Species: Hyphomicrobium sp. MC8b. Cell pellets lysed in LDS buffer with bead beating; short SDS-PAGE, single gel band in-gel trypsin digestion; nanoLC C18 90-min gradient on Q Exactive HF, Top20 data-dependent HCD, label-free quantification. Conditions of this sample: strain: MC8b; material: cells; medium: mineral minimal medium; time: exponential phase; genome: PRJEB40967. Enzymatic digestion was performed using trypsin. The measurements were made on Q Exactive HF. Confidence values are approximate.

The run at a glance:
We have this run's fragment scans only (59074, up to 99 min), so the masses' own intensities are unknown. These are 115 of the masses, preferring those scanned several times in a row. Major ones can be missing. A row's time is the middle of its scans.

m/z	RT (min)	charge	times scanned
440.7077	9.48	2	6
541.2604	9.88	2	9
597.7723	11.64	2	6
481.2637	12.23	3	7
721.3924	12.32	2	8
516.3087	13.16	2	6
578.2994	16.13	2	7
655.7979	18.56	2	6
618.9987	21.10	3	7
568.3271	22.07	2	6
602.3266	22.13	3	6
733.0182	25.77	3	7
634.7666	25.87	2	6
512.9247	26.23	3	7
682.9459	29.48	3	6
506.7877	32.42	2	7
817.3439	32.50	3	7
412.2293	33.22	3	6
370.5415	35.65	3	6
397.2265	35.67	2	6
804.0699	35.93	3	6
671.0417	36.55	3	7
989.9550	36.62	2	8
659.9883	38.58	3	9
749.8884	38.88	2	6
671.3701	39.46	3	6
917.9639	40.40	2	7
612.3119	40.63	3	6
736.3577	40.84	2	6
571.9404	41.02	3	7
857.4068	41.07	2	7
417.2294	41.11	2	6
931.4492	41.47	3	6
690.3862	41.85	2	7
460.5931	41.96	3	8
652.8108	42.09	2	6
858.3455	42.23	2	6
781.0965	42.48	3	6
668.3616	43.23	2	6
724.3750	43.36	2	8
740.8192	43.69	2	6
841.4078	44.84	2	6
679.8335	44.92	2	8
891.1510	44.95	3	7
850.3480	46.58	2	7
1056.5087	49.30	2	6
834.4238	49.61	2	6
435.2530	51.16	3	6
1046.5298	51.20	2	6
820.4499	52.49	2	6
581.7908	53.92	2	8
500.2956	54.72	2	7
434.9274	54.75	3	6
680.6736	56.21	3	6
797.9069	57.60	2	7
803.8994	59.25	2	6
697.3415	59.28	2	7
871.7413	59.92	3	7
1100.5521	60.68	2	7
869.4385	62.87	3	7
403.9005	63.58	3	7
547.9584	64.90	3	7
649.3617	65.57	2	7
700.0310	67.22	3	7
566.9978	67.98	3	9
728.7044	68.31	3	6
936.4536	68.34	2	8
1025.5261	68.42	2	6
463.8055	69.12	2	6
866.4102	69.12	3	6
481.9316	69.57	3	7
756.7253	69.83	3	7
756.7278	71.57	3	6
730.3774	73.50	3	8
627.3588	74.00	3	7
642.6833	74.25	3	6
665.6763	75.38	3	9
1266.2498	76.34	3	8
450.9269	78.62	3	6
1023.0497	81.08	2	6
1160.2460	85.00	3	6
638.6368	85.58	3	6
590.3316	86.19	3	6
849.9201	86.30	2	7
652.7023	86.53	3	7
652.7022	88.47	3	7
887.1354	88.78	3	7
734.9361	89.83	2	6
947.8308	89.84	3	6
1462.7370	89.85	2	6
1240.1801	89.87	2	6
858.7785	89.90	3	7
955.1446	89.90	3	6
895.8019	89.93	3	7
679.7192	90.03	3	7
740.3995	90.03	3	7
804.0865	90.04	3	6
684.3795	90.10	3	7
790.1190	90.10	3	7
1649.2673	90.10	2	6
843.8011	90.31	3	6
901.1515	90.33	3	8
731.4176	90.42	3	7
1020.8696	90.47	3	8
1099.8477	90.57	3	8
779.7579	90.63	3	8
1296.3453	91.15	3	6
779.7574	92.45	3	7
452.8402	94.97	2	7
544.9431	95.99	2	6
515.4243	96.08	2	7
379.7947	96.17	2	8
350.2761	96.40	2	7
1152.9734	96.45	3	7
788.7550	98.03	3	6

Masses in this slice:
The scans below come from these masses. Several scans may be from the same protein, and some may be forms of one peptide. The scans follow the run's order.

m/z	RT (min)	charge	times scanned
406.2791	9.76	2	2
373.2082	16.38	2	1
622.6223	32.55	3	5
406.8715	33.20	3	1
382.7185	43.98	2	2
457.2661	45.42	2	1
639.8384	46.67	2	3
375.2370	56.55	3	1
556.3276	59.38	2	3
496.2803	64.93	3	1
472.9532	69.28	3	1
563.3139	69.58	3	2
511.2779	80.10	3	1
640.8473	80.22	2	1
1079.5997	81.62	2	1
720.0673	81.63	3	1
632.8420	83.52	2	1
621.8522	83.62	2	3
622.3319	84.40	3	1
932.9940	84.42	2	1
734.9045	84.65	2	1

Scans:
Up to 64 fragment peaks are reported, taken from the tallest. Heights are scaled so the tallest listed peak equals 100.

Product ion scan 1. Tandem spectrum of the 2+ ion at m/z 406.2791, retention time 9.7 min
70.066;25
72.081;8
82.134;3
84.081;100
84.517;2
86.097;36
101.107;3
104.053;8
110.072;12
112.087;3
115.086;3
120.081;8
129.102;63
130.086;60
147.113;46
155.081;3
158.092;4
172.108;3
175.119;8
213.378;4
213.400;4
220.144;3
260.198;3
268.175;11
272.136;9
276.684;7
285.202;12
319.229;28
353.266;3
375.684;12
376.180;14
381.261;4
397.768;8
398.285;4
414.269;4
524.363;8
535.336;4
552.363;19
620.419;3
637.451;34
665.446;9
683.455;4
Putative peptide: KRIPGLK (0.99)
Fragment annotation:
- 70.066: imm P
- 84.081: imm K-NH3
- 86.097: imm L/I
- 101.107: a1
- 112.087: imm R-NH3
- 129.102: y1-H2O
- 130.086: y1-NH3
- 147.113: y1
- 155.081: internal PG
- 260.198: y2
- 268.175: b2-NH3
- 276.684: b5²⁺
- 285.202: b2
- 381.261: b3-NH3
- 397.768: prec-NH3²⁺
- 398.285: b3
- 414.269: y4
- 524.363: a5
- 535.336: b5-NH3
- 552.363: b5
- 637.451: a6
- 665.446: b6
- 683.455: y6

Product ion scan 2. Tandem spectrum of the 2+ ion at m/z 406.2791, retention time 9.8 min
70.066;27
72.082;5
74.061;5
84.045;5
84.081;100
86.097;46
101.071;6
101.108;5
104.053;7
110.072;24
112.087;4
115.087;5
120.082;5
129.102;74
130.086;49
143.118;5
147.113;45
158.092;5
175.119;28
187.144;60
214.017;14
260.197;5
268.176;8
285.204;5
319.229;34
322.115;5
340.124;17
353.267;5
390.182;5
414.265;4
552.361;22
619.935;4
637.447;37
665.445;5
The same precursor as scan 1 and at about the same time. Shared peaks include scan 1's b2, b5, b6, y1 and y2.
Putative peptide: KRIPGLK (0.95)
Fragment annotation:
- 70.066: imm P
- 84.081: imm K-NH3
- 86.097: imm L/I
- 101.108: a1
- 112.087: imm R-NH3
- 129.102: y1-H2O
- 130.086: y1-NH3
- 147.113: y1
- 260.197: y2
- 268.176: b2-NH3
- 285.204: b2
- 552.361: b5
- 637.447: a6
- 665.445: b6

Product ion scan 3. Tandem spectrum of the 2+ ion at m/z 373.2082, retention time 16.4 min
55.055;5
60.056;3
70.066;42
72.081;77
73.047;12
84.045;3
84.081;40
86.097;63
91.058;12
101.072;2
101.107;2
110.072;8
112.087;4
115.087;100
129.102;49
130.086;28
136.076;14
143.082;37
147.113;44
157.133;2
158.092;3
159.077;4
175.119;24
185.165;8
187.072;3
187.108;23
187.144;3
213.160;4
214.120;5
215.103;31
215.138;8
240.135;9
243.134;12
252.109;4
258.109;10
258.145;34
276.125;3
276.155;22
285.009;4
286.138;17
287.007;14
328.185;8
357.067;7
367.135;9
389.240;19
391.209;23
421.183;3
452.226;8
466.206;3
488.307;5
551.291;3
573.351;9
Putative peptide: AADVLEK (0.70)
Fragment annotation:
- 72.081: imm V
- 84.045: imm E-H2O
- 84.081: imm K-NH3
- 86.097: imm L/I
- 101.107: imm K
- 115.087: a2
- 129.102: y1-H2O
- 130.086: y1-NH3
- 143.082: b2
- 147.113: y1
- 159.077: internal AD-CO
- 185.165: internal VL-CO
- 187.072: internal AD
- 187.108: internal DV-CO
- 213.160: internal VL
- 215.103: internal DV
- 215.138: internal LE-CO
- 243.134: internal LE
- 258.109: b3
- 258.145: y2-H2O
- 276.155: y2
- 286.138: internal ADV
- 328.185: internal DVL
- 389.240: y3
- 488.307: y4

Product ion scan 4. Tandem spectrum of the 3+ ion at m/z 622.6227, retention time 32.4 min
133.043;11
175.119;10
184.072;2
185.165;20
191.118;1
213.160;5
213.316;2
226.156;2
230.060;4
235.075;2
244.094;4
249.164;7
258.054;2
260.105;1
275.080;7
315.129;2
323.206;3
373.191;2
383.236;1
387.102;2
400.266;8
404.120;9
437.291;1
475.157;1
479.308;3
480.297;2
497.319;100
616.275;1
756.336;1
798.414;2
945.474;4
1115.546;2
Putative peptide: IVC(cam)NEASMFSDN(deam)PPKR (0.85)
Fragment annotation:
- 133.043: imm C(cam)
- 175.119: y1
- 185.165: a2
- 213.160: b2
- 226.156: internal PK
- 244.094: internal NE
- 249.164: y4²⁺
- 260.105: internal VC(cam)
- 275.080: internal C(cam)N
- 315.129: internal NEA
- 323.206: internal PPK
- 373.191: b3
- 383.236: y3-NH3
- 400.266: y3
- 404.120: internal C(cam)NE
- 475.157: internal C(cam)NEA
- 479.308: y4-H2O
- 480.297: y4-NH3
- 497.319: y4
- 616.275: b5
- 756.336: b7-H2O

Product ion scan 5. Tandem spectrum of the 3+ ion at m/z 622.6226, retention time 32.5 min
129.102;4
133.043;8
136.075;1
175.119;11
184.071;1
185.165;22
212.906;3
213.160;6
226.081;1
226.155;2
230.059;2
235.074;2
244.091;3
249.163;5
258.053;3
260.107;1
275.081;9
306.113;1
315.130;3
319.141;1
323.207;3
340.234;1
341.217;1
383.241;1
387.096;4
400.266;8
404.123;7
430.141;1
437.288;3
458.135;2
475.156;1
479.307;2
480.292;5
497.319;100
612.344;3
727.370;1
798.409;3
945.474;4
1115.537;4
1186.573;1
The same precursor as scan 4 and at about the same time. Recurring here: that scan's b2, y1, y3, y4 and y4²⁺.
Putative peptide: IVC(cam)NEASMFSDN(deam)PPKR (0.90)
Fragment annotation:
- 133.043: imm C(cam)
- 175.119: y1
- 185.165: a2
- 213.160: b2
- 226.081: internal NE-H2O
- 226.155: internal PK
- 244.091: internal NE
- 249.163: y4²⁺
- 260.107: internal VC(cam)
- 275.081: internal C(cam)N
- 315.130: internal NEA
- 323.207: internal PPK
- 383.241: y3-NH3
- 400.266: y3
- 404.123: internal C(cam)NE
- 475.156: internal C(cam)NEA
- 479.307: y4-H2O
- 480.292: y4-NH3
- 497.319: y4
- 612.344: y5
- 727.370: y6

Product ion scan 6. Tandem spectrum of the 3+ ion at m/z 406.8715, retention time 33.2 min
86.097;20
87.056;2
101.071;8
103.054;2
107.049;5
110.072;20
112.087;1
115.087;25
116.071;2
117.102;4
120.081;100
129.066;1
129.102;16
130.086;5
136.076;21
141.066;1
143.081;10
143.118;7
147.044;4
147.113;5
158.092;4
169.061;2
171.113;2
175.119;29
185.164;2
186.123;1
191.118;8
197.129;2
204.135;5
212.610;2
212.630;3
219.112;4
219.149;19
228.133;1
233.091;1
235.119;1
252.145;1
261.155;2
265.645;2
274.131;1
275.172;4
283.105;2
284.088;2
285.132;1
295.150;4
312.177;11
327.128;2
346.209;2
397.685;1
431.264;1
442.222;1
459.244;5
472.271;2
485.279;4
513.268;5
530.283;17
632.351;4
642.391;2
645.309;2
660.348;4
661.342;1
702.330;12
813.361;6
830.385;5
Putative peptide: AAFVQGDAFHR (0.99)
Fragment annotation:
- 101.071: imm Q
- 110.072: imm H
- 112.087: imm R-NH3
- 115.087: a2
- 120.081: imm F
- 143.081: b2
- 158.092: y1-NH3
- 175.119: y1
- 191.118: internal AF-CO
- 219.112: internal AF
- 228.133: internal VQ
- 265.645: y4²⁺
- 285.132: internal FH
- 295.150: y2-NH3
- 312.177: y2
- 442.222: y3-NH3
- 459.244: y3
- 530.283: y4
- 645.309: y5
- 702.330: y6
- 813.361: y7-NH3
- 830.385: y7

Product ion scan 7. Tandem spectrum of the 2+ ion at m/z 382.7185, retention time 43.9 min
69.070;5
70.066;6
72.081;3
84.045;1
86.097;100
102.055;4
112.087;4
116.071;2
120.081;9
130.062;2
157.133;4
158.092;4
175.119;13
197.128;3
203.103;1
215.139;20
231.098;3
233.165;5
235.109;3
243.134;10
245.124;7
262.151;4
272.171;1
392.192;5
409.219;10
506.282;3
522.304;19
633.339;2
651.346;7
Putative peptide: no peptide assigned

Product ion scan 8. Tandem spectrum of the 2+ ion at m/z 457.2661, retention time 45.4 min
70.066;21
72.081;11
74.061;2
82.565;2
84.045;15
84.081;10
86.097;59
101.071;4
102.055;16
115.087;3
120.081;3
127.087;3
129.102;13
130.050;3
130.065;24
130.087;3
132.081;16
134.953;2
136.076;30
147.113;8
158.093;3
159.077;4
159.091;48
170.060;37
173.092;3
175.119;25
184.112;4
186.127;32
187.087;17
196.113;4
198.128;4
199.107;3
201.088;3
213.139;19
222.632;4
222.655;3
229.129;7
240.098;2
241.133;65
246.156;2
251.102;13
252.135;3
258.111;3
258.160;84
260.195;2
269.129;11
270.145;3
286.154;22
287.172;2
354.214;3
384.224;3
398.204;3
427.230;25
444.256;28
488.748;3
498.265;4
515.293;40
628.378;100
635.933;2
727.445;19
Putative peptide: WVIAPTAR (0.99)
Fragment annotation:
- 70.066: imm P
- 72.081: imm V
- 74.061: imm T
- 86.097: imm L/I
- 158.093: y1-NH3
- 159.091: imm W
- 173.092: internal TA
- 175.119: y1
- 199.107: internal PT
- 222.632: y4²⁺
- 229.129: y2-NH3
- 246.156: y2
- 252.135: internal APT-H2O
- 258.160: a2
- 270.145: internal APT
- 286.154: b2
- 427.230: y4-NH3
- 444.256: y4
- 498.265: y5-NH3
- 515.293: y5
- 628.378: y6
- 727.445: y7

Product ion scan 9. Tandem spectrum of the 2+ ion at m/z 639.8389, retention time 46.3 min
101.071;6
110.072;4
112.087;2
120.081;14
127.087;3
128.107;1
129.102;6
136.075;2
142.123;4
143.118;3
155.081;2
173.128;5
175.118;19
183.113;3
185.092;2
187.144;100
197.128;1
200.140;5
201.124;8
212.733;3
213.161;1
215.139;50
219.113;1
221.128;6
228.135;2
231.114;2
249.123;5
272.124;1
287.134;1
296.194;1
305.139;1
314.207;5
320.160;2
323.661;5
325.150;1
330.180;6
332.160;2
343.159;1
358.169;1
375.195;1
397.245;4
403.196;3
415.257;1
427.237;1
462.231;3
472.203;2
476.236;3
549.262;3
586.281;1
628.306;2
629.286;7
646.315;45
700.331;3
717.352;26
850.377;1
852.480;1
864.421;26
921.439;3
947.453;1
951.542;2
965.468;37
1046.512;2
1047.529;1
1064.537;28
Putative peptide: TIVTFAPSSAER (0.99)
Fragment annotation:
- 112.087: imm R-NH3
- 120.081: imm F
- 173.128: internal VT-CO
- 175.118: y1
- 183.113: internal VT-H2O
- 185.092: internal PS
- 187.144: a2
- 197.128: b2-H2O
- 201.124: internal VT
- 213.161: internal IV
- 215.139: b2
- 219.113: internal FA
- 221.128: internal TF-CO
- 231.114: internal TF-H2O
- 249.123: internal TF
- 272.124: internal PSS
- 287.134: y2-NH3
- 296.194: b3-H2O
- 314.207: b3
- 320.160: internal TFA
- 323.661: y6²⁺
- 343.159: internal APSS
- 358.169: y3-NH3
- 375.195: y3
- 397.245: b4-H2O
- 403.196: internal FAPS
- 415.257: b4
- 462.231: y4
- 472.203: internal PSSAE
- 549.262: y5
- 628.306: y6-H2O
- 629.286: y6-NH3
- 646.315: y6
- 700.331: y7-NH3
- 717.352: y7
- 864.421: y8
- 947.453: y9-H2O
- 965.468: y9
- 1064.537: y10

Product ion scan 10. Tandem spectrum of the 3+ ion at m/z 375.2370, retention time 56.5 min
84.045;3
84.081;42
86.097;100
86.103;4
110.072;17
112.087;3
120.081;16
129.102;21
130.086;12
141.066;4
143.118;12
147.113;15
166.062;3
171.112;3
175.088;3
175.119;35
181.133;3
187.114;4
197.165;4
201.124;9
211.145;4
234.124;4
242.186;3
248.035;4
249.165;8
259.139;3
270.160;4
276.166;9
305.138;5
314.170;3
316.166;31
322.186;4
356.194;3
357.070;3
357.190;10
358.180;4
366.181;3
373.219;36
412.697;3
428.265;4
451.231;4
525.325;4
Putative peptide: KIWPLLPTR (0.99)
Fragment annotation:
- 84.081: imm K-NH3
- 86.097: imm L/I
- 112.087: imm R-NH3
- 175.119: y1
- 187.114: y3²⁺
- 211.145: internal PL
- 242.186: b2
- 259.139: y2-NH3
- 276.166: y2
- 356.194: y3-NH3
- 373.219: y3
- 428.265: b3

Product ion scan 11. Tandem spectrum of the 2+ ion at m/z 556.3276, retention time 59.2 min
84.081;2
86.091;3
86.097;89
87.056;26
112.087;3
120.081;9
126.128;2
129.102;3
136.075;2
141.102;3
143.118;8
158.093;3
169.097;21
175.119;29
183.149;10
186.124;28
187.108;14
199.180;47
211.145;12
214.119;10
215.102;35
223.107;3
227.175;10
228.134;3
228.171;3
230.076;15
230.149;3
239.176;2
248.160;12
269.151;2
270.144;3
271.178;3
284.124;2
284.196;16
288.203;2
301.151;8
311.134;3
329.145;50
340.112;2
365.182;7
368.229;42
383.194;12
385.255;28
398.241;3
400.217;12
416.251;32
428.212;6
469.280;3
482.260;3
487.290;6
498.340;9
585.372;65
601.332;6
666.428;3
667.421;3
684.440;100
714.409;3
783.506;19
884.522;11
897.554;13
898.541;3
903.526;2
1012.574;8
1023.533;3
Putative peptide: VDNVVSLPLR (0.99)
Fragment annotation:
- 86.097: imm L/I
- 87.056: imm N
- 112.087: imm R-NH3
- 158.093: y1-NH3
- 175.119: y1
- 183.149: internal LP-CO
- 186.124: internal NV-CO
- 187.108: a2
- 211.145: internal LP
- 214.119: internal NV
- 215.102: b2
- 230.076: internal DN
- 271.178: y2-NH3
- 288.203: y2
- 301.151: a3
- 311.134: b3-H2O
- 329.145: b3
- 368.229: y3-NH3
- 385.255: y3
- 400.217: a4
- 428.212: b4
- 498.340: y4
- 585.372: y5
- 666.428: y6-H2O
- 684.440: y6
- 783.506: y7
- 897.554: y8
- 1012.574: y9
Probable co-eluting peptide: IIGLLNAPATK [z=2] - b2 227.175, y2 248.160, b3 284.196, y4 416.251, y5 487.290, y6 601.332, y7 714.409, y9 884.522

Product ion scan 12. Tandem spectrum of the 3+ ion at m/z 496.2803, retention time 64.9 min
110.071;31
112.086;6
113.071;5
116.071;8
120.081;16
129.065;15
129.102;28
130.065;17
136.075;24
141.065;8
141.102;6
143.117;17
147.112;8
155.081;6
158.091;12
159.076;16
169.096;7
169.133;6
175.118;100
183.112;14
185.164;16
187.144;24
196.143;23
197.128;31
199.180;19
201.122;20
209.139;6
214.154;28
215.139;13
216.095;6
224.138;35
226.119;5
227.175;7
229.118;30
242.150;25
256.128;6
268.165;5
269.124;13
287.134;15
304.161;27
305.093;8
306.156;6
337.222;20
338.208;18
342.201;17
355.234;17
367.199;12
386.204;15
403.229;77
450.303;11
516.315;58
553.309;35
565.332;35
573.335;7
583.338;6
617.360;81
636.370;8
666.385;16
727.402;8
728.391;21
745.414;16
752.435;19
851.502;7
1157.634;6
Putative peptide: QLILDASQTIVER at M+1 (0.99)
Fragment annotation:
- 112.086: imm R-NH3
- 141.065: internal AS-H2O
- 158.091: y1-NH3
- 159.076: internal AS
- 175.118: y1
- 187.144: internal TI-CO
- 197.128: internal TI-H2O
- 199.180: internal LI-CO
- 201.122: internal LD-CO
- 214.154: a2
- 215.139: internal TI
- 216.095: internal SQ
- 224.138: b2-H2O
- 227.175: internal LI
- 229.118: internal LD
- 242.150: b2
- 287.134: y2-NH3
- 304.161: y2
- 337.222: b3-H2O
- 338.208: b3-NH3
- 342.201: internal ILD
- 355.234: b3
- 386.204: y3-NH3
- 403.229: y3
- 450.303: b4-H2O
- 516.315: y4
- 565.332: b5-H2O
- 583.338: b5
- 617.360: y5
- 636.370: b6-H2O
- 727.402: y6-H2O
- 728.391: y6-NH3
- 745.414: y6

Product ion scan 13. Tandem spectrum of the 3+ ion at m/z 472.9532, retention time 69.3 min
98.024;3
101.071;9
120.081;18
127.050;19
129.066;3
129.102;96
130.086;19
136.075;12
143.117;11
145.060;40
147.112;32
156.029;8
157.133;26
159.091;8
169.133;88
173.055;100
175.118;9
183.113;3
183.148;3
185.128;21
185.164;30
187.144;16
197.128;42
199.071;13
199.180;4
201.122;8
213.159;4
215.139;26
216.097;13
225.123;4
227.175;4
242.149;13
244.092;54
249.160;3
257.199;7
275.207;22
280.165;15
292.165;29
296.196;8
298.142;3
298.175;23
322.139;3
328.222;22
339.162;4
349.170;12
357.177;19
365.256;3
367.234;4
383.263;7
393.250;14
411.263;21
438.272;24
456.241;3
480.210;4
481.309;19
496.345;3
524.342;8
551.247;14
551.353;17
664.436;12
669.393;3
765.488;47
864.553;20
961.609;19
Putative peptide: DGALVPVTLLYKK (0.99)
Fragment annotation:
- 101.071: internal GA-CO
- 129.066: internal GA
- 129.102: y1-H2O
- 130.086: y1-NH3
- 136.075: imm Y
- 145.060: a2
- 147.112: y1
- 157.133: internal AL-CO
- 169.133: internal VP-CO
- 173.055: b2
- 183.113: internal VT-H2O
- 185.128: internal AL
- 185.164: internal LV-CO
- 187.144: internal TL-CO
- 197.128: internal VP
- 199.180: internal LL-CO
- 201.122: internal VT
- 213.159: internal LV
- 215.139: internal TL
- 216.097: a3
- 227.175: internal LL
- 242.149: internal GAL
- 244.092: b3
- 257.199: y2-H2O
- 275.207: y2
- 280.165: internal PVT-H2O
- 292.165: internal YK
- 296.196: internal VPV
- 298.175: internal PVT
- 328.222: internal TLL
- 339.162: b4-H2O
- 357.177: b4
- 411.263: internal PVTL
- 438.272: y3
- 456.241: b5
- 481.309: y8²⁺
- 524.342: internal PVTLL
- 551.353: y4
- 664.436: y5
- 765.488: y6
- 864.553: y7
- 961.609: y8

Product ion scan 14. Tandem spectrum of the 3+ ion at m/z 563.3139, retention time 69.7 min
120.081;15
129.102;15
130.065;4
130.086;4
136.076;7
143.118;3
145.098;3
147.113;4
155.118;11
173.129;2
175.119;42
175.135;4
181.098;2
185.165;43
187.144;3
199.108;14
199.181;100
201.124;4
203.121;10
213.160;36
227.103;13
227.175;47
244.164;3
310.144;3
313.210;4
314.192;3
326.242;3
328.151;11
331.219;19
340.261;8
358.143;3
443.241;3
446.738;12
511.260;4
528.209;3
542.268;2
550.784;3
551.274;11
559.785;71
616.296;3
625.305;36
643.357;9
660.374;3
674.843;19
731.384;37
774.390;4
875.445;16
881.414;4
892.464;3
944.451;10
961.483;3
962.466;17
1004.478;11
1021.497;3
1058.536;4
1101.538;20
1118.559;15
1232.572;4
Putative peptide: LILVMPETMSIERR (0.50) or LILVMPETMSLERR (0.50)
Mass alone cannot separate the I and L versions.
Fragment annotation (best match):
- 173.129: internal SI-CO
- 175.119: y1
- 185.165: internal LV-CO
- 199.108: internal PE-CO
- 199.181: a2
- 201.124: internal SI
- 213.160: internal LV
- 227.103: internal PE
- 227.175: b2
- 313.210: y2-H2O
- 314.192: y2-NH3
- 326.242: internal ILV
- 328.151: internal PET
- 331.219: y2
- 340.261: b3
- 358.143: internal MPE
- 443.241: y3-NH3
- 446.738: y7²⁺
- 511.260: y8²⁺
- 550.784: y9-H2O²⁺
- 551.274: y9-NH3²⁺
- 559.785: y9²⁺
- 616.296: y10-H2O²⁺
- 625.305: y10²⁺
- 643.357: y5-NH3
- 660.374: y5
- 674.843: y11²⁺
- 731.384: y12²⁺
- 774.390: y6-NH3
- 875.445: y7-NH3
- 892.464: y7
- 1004.478: y8-NH3
- 1021.497: y8
- 1101.538: y9-NH3
- 1118.559: y9
- 1232.572: y10-NH3

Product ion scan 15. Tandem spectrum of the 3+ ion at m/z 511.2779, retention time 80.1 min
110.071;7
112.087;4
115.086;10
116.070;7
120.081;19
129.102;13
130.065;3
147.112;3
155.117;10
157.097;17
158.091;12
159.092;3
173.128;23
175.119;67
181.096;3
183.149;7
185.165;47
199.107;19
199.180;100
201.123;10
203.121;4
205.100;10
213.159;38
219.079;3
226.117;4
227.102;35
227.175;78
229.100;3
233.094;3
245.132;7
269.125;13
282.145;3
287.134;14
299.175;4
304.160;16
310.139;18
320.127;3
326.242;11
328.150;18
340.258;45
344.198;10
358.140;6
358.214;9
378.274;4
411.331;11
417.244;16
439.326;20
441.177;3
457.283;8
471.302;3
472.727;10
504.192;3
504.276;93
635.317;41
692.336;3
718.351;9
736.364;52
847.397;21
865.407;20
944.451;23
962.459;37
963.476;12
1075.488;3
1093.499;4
Putative peptide: LILVMPETMSIER (0.50) or LILVMPETMSLER (0.50)
Mass alone cannot separate the I and L versions.
Fragment annotation (best match):
- 112.087: imm R-NH3
- 158.091: y1-NH3
- 173.128: internal SI-CO
- 175.119: y1
- 185.165: internal LV-CO
- 199.107: internal PE-CO
- 199.180: a2
- 201.123: internal SI
- 205.100: internal TM-CO
- 213.159: internal LV
- 219.079: internal MS
- 227.102: internal PE
- 227.175: b2
- 229.100: internal MP
- 233.094: internal TM
- 287.134: y2-NH3
- 304.160: y2
- 310.139: internal PET-H2O
- 320.127: internal TMS
- 326.242: internal ILV
- 328.150: internal PET
- 340.258: b3
- 344.198: internal LVM
- 358.140: internal MPE
- 411.331: a4
- 417.244: y3
- 439.326: b4
- 457.283: internal ILVM
- 472.727: y8-H2O²⁺
- 504.276: y4
- 635.317: y5
- 718.351: y6-H2O
- 736.364: y6
- 847.397: y7-H2O
- 865.407: y7
- 944.451: y8-H2O
- 962.459: y8
- 1075.488: y9-H2O
- 1093.499: y9

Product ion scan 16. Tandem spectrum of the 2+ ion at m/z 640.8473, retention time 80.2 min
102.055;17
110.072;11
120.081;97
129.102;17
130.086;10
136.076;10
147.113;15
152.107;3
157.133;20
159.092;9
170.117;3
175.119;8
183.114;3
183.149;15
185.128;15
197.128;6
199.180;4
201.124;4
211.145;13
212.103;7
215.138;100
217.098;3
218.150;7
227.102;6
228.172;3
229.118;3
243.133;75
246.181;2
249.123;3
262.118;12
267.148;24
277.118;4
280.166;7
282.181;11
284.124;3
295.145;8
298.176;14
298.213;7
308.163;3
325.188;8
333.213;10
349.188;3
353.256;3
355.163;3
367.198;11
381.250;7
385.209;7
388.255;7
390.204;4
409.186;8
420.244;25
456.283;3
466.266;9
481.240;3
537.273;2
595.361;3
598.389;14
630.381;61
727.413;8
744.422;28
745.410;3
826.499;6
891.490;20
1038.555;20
Putative peptide: LEFFNPLSSVK (0.99)
Fragment annotation:
- 102.055: imm E
- 120.081: imm F
- 129.102: y1-H2O
- 130.086: y1-NH3
- 147.113: y1
- 183.114: internal LS-H2O
- 183.149: internal PL-CO
- 201.124: internal LS
- 211.145: internal PL
- 212.103: internal NP
- 215.138: a2
- 228.172: y2-H2O
- 243.133: b2
- 246.181: y2
- 249.123: internal EF-CO
- 262.118: internal FN
- 267.148: internal FF-CO
- 277.118: internal EF
- 280.166: internal PLS-H2O
- 295.145: internal FF
- 298.176: internal PLS
- 325.188: internal NPL
- 333.213: y3
- 385.209: internal PLSS
- 390.204: b3
- 409.186: internal FFN
- 420.244: y4
- 537.273: b4
- 630.381: y6
- 744.422: y7
- 891.490: y8
- 1038.555: y9

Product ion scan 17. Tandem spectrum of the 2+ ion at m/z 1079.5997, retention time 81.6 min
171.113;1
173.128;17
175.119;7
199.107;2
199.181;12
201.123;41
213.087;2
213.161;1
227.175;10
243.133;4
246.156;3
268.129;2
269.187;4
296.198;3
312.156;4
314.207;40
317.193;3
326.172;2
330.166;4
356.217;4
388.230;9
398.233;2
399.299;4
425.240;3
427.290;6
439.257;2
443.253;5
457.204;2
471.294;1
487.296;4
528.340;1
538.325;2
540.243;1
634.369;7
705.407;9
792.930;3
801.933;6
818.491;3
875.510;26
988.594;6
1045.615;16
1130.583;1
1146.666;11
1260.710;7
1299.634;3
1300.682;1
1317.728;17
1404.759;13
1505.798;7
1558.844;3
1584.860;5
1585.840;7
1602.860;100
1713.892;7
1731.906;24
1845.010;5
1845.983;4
Putative peptide: TVLIEPTSGNTGIGLAFVAAAR (0.99)
Fragment annotation:
- 171.113: internal GI
- 173.128: a2
- 175.119: y1
- 199.107: internal PT
- 199.181: internal LI-CO
- 201.123: b2
- 213.161: internal VL
- 227.175: internal LI
- 243.133: internal IE
- 246.156: y2
- 296.198: b3-H2O
- 314.207: b3
- 317.193: y3
- 356.217: internal LIE
- 388.230: y4
- 399.299: a4
- 427.290: b4
- 457.204: internal PTSGN
- 487.296: y5
- 538.325: b5-H2O
- 634.369: y6
- 705.407: y7
- 792.930: y17-H2O²⁺
- 801.933: y17²⁺
- 818.491: y8
- 875.510: y9
- 988.594: y10
- 1045.615: y11
- 1146.666: y12
- 1260.710: y13
- 1317.728: y14
- 1404.759: y15
- 1505.798: y16
- 1584.860: y17-H2O
- 1585.840: y17-NH3
- 1602.860: y17
- 1713.892: y18-H2O
- 1731.906: y18

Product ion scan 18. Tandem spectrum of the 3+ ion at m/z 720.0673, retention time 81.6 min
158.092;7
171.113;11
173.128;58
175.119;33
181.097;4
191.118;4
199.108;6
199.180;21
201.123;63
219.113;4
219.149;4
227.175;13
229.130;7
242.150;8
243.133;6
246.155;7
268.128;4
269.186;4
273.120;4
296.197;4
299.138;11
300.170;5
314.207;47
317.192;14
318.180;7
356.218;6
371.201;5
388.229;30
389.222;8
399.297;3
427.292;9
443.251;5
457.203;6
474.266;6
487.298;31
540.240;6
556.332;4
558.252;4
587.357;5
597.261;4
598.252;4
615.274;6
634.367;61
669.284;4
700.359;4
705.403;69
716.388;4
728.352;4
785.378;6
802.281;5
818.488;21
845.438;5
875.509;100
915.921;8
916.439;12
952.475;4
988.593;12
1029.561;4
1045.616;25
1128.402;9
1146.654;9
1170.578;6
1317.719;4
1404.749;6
Same neutral mass as scan 17, in a different charge state and at about the same time. Shared peaks include that scan's y7, y8, y9, y10, y11, y12, y14 and y15.
Putative peptide: TVLIEPTSGNTGIGLAFVAAAR (0.99)
Fragment annotation:
- 158.092: y1-NH3
- 171.113: internal GI
- 173.128: a2
- 175.119: y1
- 181.097: internal PT-H2O
- 191.118: internal AF-CO
- 199.108: internal PT
- 199.180: internal LI-CO
- 201.123: b2
- 219.113: internal AF
- 227.175: internal LI
- 229.130: y2-NH3
- 242.150: internal GLA
- 243.133: internal IE
- 246.155: y2
- 273.120: internal GNT
- 296.197: b3-H2O
- 300.170: y3-NH3
- 314.207: b3
- 317.192: y3
- 318.180: internal AFV
- 356.218: internal LIE
- 371.201: y4-NH3
- 388.229: y4
- 399.297: a4
- 427.292: b4
- 457.203: internal PTSGN
- 487.298: y5
- 556.332: b5
- 558.252: internal PTSGNT
- 634.367: y6
- 705.403: y7
- 818.488: y8
- 875.509: y9
- 988.593: y10
- 1045.616: y11
- 1146.654: y12
- 1317.719: y14
- 1404.749: y15

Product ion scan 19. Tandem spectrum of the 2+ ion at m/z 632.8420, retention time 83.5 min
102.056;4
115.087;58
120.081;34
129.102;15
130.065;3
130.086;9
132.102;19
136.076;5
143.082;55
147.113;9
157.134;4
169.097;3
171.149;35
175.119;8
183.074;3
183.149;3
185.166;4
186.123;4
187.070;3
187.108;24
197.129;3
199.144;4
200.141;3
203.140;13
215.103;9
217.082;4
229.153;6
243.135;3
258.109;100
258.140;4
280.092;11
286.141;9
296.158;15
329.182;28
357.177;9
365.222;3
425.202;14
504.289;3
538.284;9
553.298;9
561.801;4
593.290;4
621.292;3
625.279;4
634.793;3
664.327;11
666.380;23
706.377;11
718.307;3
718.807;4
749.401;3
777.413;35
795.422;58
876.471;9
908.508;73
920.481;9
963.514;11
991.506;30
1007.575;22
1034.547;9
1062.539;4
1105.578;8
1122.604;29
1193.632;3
Putative peptide: AADVLEKIEAAL, carrying a sodium ion in place of a proton (+21.982 Da) at an undetermined site (0.90)
Fragment annotation:
- 102.056: imm E
- 115.087: a2
- 132.102: y1
- 143.082: b2
- 187.070: internal AD
- 187.108: internal DV-CO
- 203.140: y2
- 215.103: internal DV
- 243.135: internal LE
- 258.109: b3
- 286.141: internal ADV
- 329.182: a4
- 357.177: b4
- 425.202: y4
- 504.289: y9²⁺
- 538.284: y5
- 561.801: y10²⁺
- 666.380: y6
- 777.413: y7-H2O
- 795.422: y7
- 908.508: y8
- 963.514: a9
- 991.506: b9
- 1007.575: y9
- 1034.547: a10
- 1062.539: b10
- 1105.578: y10-NH3
- 1122.604: y10
- 1193.632: y11

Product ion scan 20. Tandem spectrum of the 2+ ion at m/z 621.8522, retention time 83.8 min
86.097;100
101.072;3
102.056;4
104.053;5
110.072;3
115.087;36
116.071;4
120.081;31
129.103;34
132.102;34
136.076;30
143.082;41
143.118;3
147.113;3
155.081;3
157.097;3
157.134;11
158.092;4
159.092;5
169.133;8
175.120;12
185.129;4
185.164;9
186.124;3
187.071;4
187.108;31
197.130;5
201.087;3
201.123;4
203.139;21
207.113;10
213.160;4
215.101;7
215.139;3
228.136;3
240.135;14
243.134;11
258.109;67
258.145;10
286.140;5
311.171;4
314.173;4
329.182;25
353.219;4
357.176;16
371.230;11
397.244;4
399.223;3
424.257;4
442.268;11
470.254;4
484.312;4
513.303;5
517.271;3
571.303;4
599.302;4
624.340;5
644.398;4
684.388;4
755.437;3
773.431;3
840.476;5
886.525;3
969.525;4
Compared with scan 19, the neutral mass is about 21.98 Da lighter. The peaks in common include scan 19's b2, b3, b4, y1 and y2. Moved by the same mass: scan 19's b9 to 969.525, y6 to 644.398, y8 to 886.525.
Putative peptide: AADVLEKIEAAL (0.99)
Fragment annotation:
- 86.097: imm L/I
- 102.056: imm E
- 115.087: a2
- 132.102: y1
- 143.082: b2
- 185.129: y2-H2O
- 185.164: internal VL-CO
- 187.071: internal AD
- 187.108: internal DV-CO
- 201.087: internal EA
- 203.139: y2
- 213.160: internal VL
- 215.101: internal DV
- 215.139: internal LE-CO
- 240.135: internal EK-H2O
- 243.134: internal LE
- 258.109: b3
- 258.145: internal EK
- 286.140: internal ADV
- 314.173: internal IEA
- 329.182: a4
- 353.219: internal LEK-H2O
- 357.176: b4
- 371.230: internal LEK
- 399.223: internal ADVL
- 442.268: internal KIEA
- 484.312: internal LEKI
- 599.302: b6
- 644.398: y6
- 755.437: y7-H2O
- 840.476: b8
- 886.525: y8
- 969.525: b9

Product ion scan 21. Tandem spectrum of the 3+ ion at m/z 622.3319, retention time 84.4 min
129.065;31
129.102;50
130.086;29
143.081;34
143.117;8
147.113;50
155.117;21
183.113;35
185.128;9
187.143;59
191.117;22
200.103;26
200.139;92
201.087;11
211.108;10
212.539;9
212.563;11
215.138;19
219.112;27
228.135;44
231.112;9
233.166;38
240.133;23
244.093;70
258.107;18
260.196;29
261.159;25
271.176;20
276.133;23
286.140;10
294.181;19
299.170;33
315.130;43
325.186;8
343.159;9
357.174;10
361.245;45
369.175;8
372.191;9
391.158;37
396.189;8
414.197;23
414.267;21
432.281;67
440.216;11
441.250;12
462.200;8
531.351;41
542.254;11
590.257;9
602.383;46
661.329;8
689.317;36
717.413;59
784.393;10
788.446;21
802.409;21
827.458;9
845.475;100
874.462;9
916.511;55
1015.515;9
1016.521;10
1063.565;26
Putative peptide: AAGVDQFLFAGADAVATLK (0.99)
Fragment annotation:
- 129.065: internal AG
- 129.102: y1-H2O
- 130.086: y1-NH3
- 143.081: b2
- 147.113: y1
- 187.143: internal TL-CO
- 191.117: internal FA-CO
- 200.103: b3
- 215.138: internal TL
- 219.112: internal FA
- 228.135: internal AGV
- 233.166: internal FL-CO
- 244.093: internal DQ
- 258.107: internal ADA
- 260.196: y2
- 261.159: internal FL
- 271.176: a4
- 276.133: internal QF
- 286.140: internal DAV
- 299.170: b4
- 315.130: internal AGAD
- 343.159: internal VDQ
- 357.174: internal ADAV
- 361.245: y3
- 391.158: internal DQF
- 396.189: b5-H2O
- 414.197: b5
- 414.267: y4-H2O
- 432.281: y4
- 531.351: y5
- 542.254: b6
- 602.383: y6
- 661.329: a7
- 689.317: b7
- 717.413: y7
- 784.393: b8-H2O
- 788.446: y8
- 802.409: b8
- 827.458: y9-H2O
- 845.475: y9
- 916.511: y10
- 1063.565: y11

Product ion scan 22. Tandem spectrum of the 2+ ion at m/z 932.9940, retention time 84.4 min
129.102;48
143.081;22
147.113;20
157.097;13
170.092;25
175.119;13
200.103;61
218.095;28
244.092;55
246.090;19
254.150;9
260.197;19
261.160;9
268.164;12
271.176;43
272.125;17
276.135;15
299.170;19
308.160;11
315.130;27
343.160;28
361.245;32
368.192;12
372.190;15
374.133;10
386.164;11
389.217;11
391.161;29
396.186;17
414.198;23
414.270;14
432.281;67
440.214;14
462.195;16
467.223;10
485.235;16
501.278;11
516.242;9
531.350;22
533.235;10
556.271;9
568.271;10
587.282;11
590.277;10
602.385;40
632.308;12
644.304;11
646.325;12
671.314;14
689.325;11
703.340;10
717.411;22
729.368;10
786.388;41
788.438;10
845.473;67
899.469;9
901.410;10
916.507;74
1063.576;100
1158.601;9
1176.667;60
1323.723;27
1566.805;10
The same neutral mass as scan 21, in a different charge state and at about the same time. Recurring here: that scan's y3, y4, y5, y6, y7, y9, y10 and y11.
Putative peptide: AAGVDQFLFAGADAVATLK (0.99)
Fragment annotation:
- 129.102: y1-H2O
- 143.081: b2
- 147.113: y1
- 157.097: internal GV
- 200.103: b3
- 244.092: internal DQ
- 260.197: y2
- 261.160: internal FL
- 271.176: a4
- 272.125: internal GVD
- 276.135: internal QF
- 299.170: b4
- 315.130: internal AGAD
- 343.160: internal VDQ
- 361.245: y3
- 389.217: internal QFL
- 391.161: internal DQF
- 396.186: b5-H2O
- 414.198: b5
- 414.270: y4-H2O
- 432.281: y4
- 531.350: y5
- 602.385: y6
- 671.314: b7-H2O
- 689.325: b7
- 717.411: y7
- 845.473: y9
- 916.507: y10
- 1063.576: y11
- 1176.667: y12
- 1323.723: y13
- 1566.805: y15

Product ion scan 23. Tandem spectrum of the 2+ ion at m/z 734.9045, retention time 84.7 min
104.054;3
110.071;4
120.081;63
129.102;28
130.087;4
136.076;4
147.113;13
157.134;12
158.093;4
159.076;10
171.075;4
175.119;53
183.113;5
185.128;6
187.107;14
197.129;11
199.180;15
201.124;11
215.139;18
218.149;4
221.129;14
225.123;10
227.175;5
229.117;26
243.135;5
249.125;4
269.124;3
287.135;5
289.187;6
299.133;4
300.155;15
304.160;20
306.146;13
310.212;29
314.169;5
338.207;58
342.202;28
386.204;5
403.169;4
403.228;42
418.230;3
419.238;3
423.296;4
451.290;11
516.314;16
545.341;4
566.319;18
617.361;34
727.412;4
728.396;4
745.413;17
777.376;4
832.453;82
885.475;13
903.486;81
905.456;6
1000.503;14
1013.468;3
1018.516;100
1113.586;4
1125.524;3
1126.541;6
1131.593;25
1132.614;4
Putative peptide: (pyro)-QLILDASQTIVER (0.99)
Fragment annotation:
- 158.093: y1-NH3
- 175.119: y1
- 197.129: a2
- 199.180: internal LI-CO
- 201.124: internal LD-CO
- 215.139: internal TI
- 225.123: b2
- 227.175: internal LI
- 229.117: internal LD
- 287.135: y2-NH3
- 300.155: internal LDA
- 304.160: y2
- 310.212: a3
- 338.207: b3
- 342.202: internal ILD
- 386.204: y3-NH3
- 403.228: y3
- 423.296: a4
- 451.290: b4
- 516.314: y4
- 566.319: b5
- 617.361: y5
- 727.412: y6-H2O
- 728.396: y6-NH3
- 745.413: y6
- 832.453: y7
- 885.475: y8-H2O
- 903.486: y8
- 1000.503: y9-H2O
- 1018.516: y9
- 1113.586: y10-H2O
- 1131.593: y10
Probable co-eluting peptide: TGFFMGGKDAILALDMIEAAK [z=3] - y1 147.113, b2 159.076, y2 218.149, y3 289.187, b3 306.146, y4 418.230, y7 777.376

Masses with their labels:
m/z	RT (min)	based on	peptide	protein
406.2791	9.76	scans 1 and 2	KRIPGLK	cysteine synthase (A0A1I7NTL5)
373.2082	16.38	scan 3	AADVLEK (uncertain)	Formylmethanofuran dehydrogenase, subunit B (A0A1I7NVC1), if the peptide is right
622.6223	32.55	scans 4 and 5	IVC(cam)NEASMFSDN(deam)PPKR	Formylmethanofuran dehydrogenase, subunit B (A0A1I7NVC1)
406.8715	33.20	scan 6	AAFVQGDAFHR	Phosphoribulokinase (A0A1I7NRI1)
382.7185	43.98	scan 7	no label	-
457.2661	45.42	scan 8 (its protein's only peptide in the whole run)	WVIAPTAR	hemE (rests on one peptide)
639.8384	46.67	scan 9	TIVTFAPSSAER	cysteine synthase (A0A1I7NTL5)
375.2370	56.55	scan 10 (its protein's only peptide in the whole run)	KIWPLLPTR	DUF447 family protein (A0A1I7NW36) (rests on one peptide)
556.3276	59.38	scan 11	VDNVVSLPLR	Formylmethanofuran dehydrogenase, subunit B (A0A1I7NVC1)
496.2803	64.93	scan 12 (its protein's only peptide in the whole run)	QLILDASQTIVER at M+1	DNA-binding transcriptional regulator, AcrR family (A0A1I7MVE8) (rests on one peptide)
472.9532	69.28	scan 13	DGALVPVTLLYKK	-
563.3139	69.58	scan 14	LILVMPETMSIERR (I or L uncertain)	cysteine synthase (A0A1I7NTL5)
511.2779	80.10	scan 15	LILVMPETMSIER (I or L uncertain)	cysteine synthase (A0A1I7NTL5)
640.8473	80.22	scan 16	LEFFNPLSSVK	cysteine synthase (A0A1I7NTL5)
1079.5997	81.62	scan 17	TVLIEPTSGNTGIGLAFVAAAR	cysteine synthase (A0A1I7NTL5)
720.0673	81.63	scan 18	TVLIEPTSGNTGIGLAFVAAAR	cysteine synthase (A0A1I7NTL5)
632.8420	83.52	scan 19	AADVLEKIEAAL plus a sodium ion in place of a proton (+21.982 Da), site not determined	Formylmethanofuran dehydrogenase, subunit B (A0A1I7NVC1)
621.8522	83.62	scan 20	AADVLEKIEAAL	Formylmethanofuran dehydrogenase, subunit B (A0A1I7NVC1)
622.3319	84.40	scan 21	AAGVDQFLFAGADAVATLK	-
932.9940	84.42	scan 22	AAGVDQFLFAGADAVATLK	-
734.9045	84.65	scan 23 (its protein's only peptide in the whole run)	(pyro)-QLILDASQTIVER	DNA-binding transcriptional regulator, AcrR family (A0A1I7MVE8) (rests on one peptide)

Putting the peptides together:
- Scans 1, 2, 9, 14, 15, 16, 17 and 18: 6 peptides of cysteine synthase (SAMN04488557_3433, A0A1I7NTL5, Hyphomicrobium facile). These scans cover residues 54-64, 86-107, 111-124, 213-219 and 308-319 of its 333 residues.
- Scans 4, 5, 11, 19 and 20: 3 peptides of Formylmethanofuran dehydrogenase, subunit B (SAMN04488557_3753, A0A1I7NVC1, Hyphomicrobium facile). These scans cover residues 165-180, 397-406 and 416-427 of its 427 residues. Scan 3 may belong here too.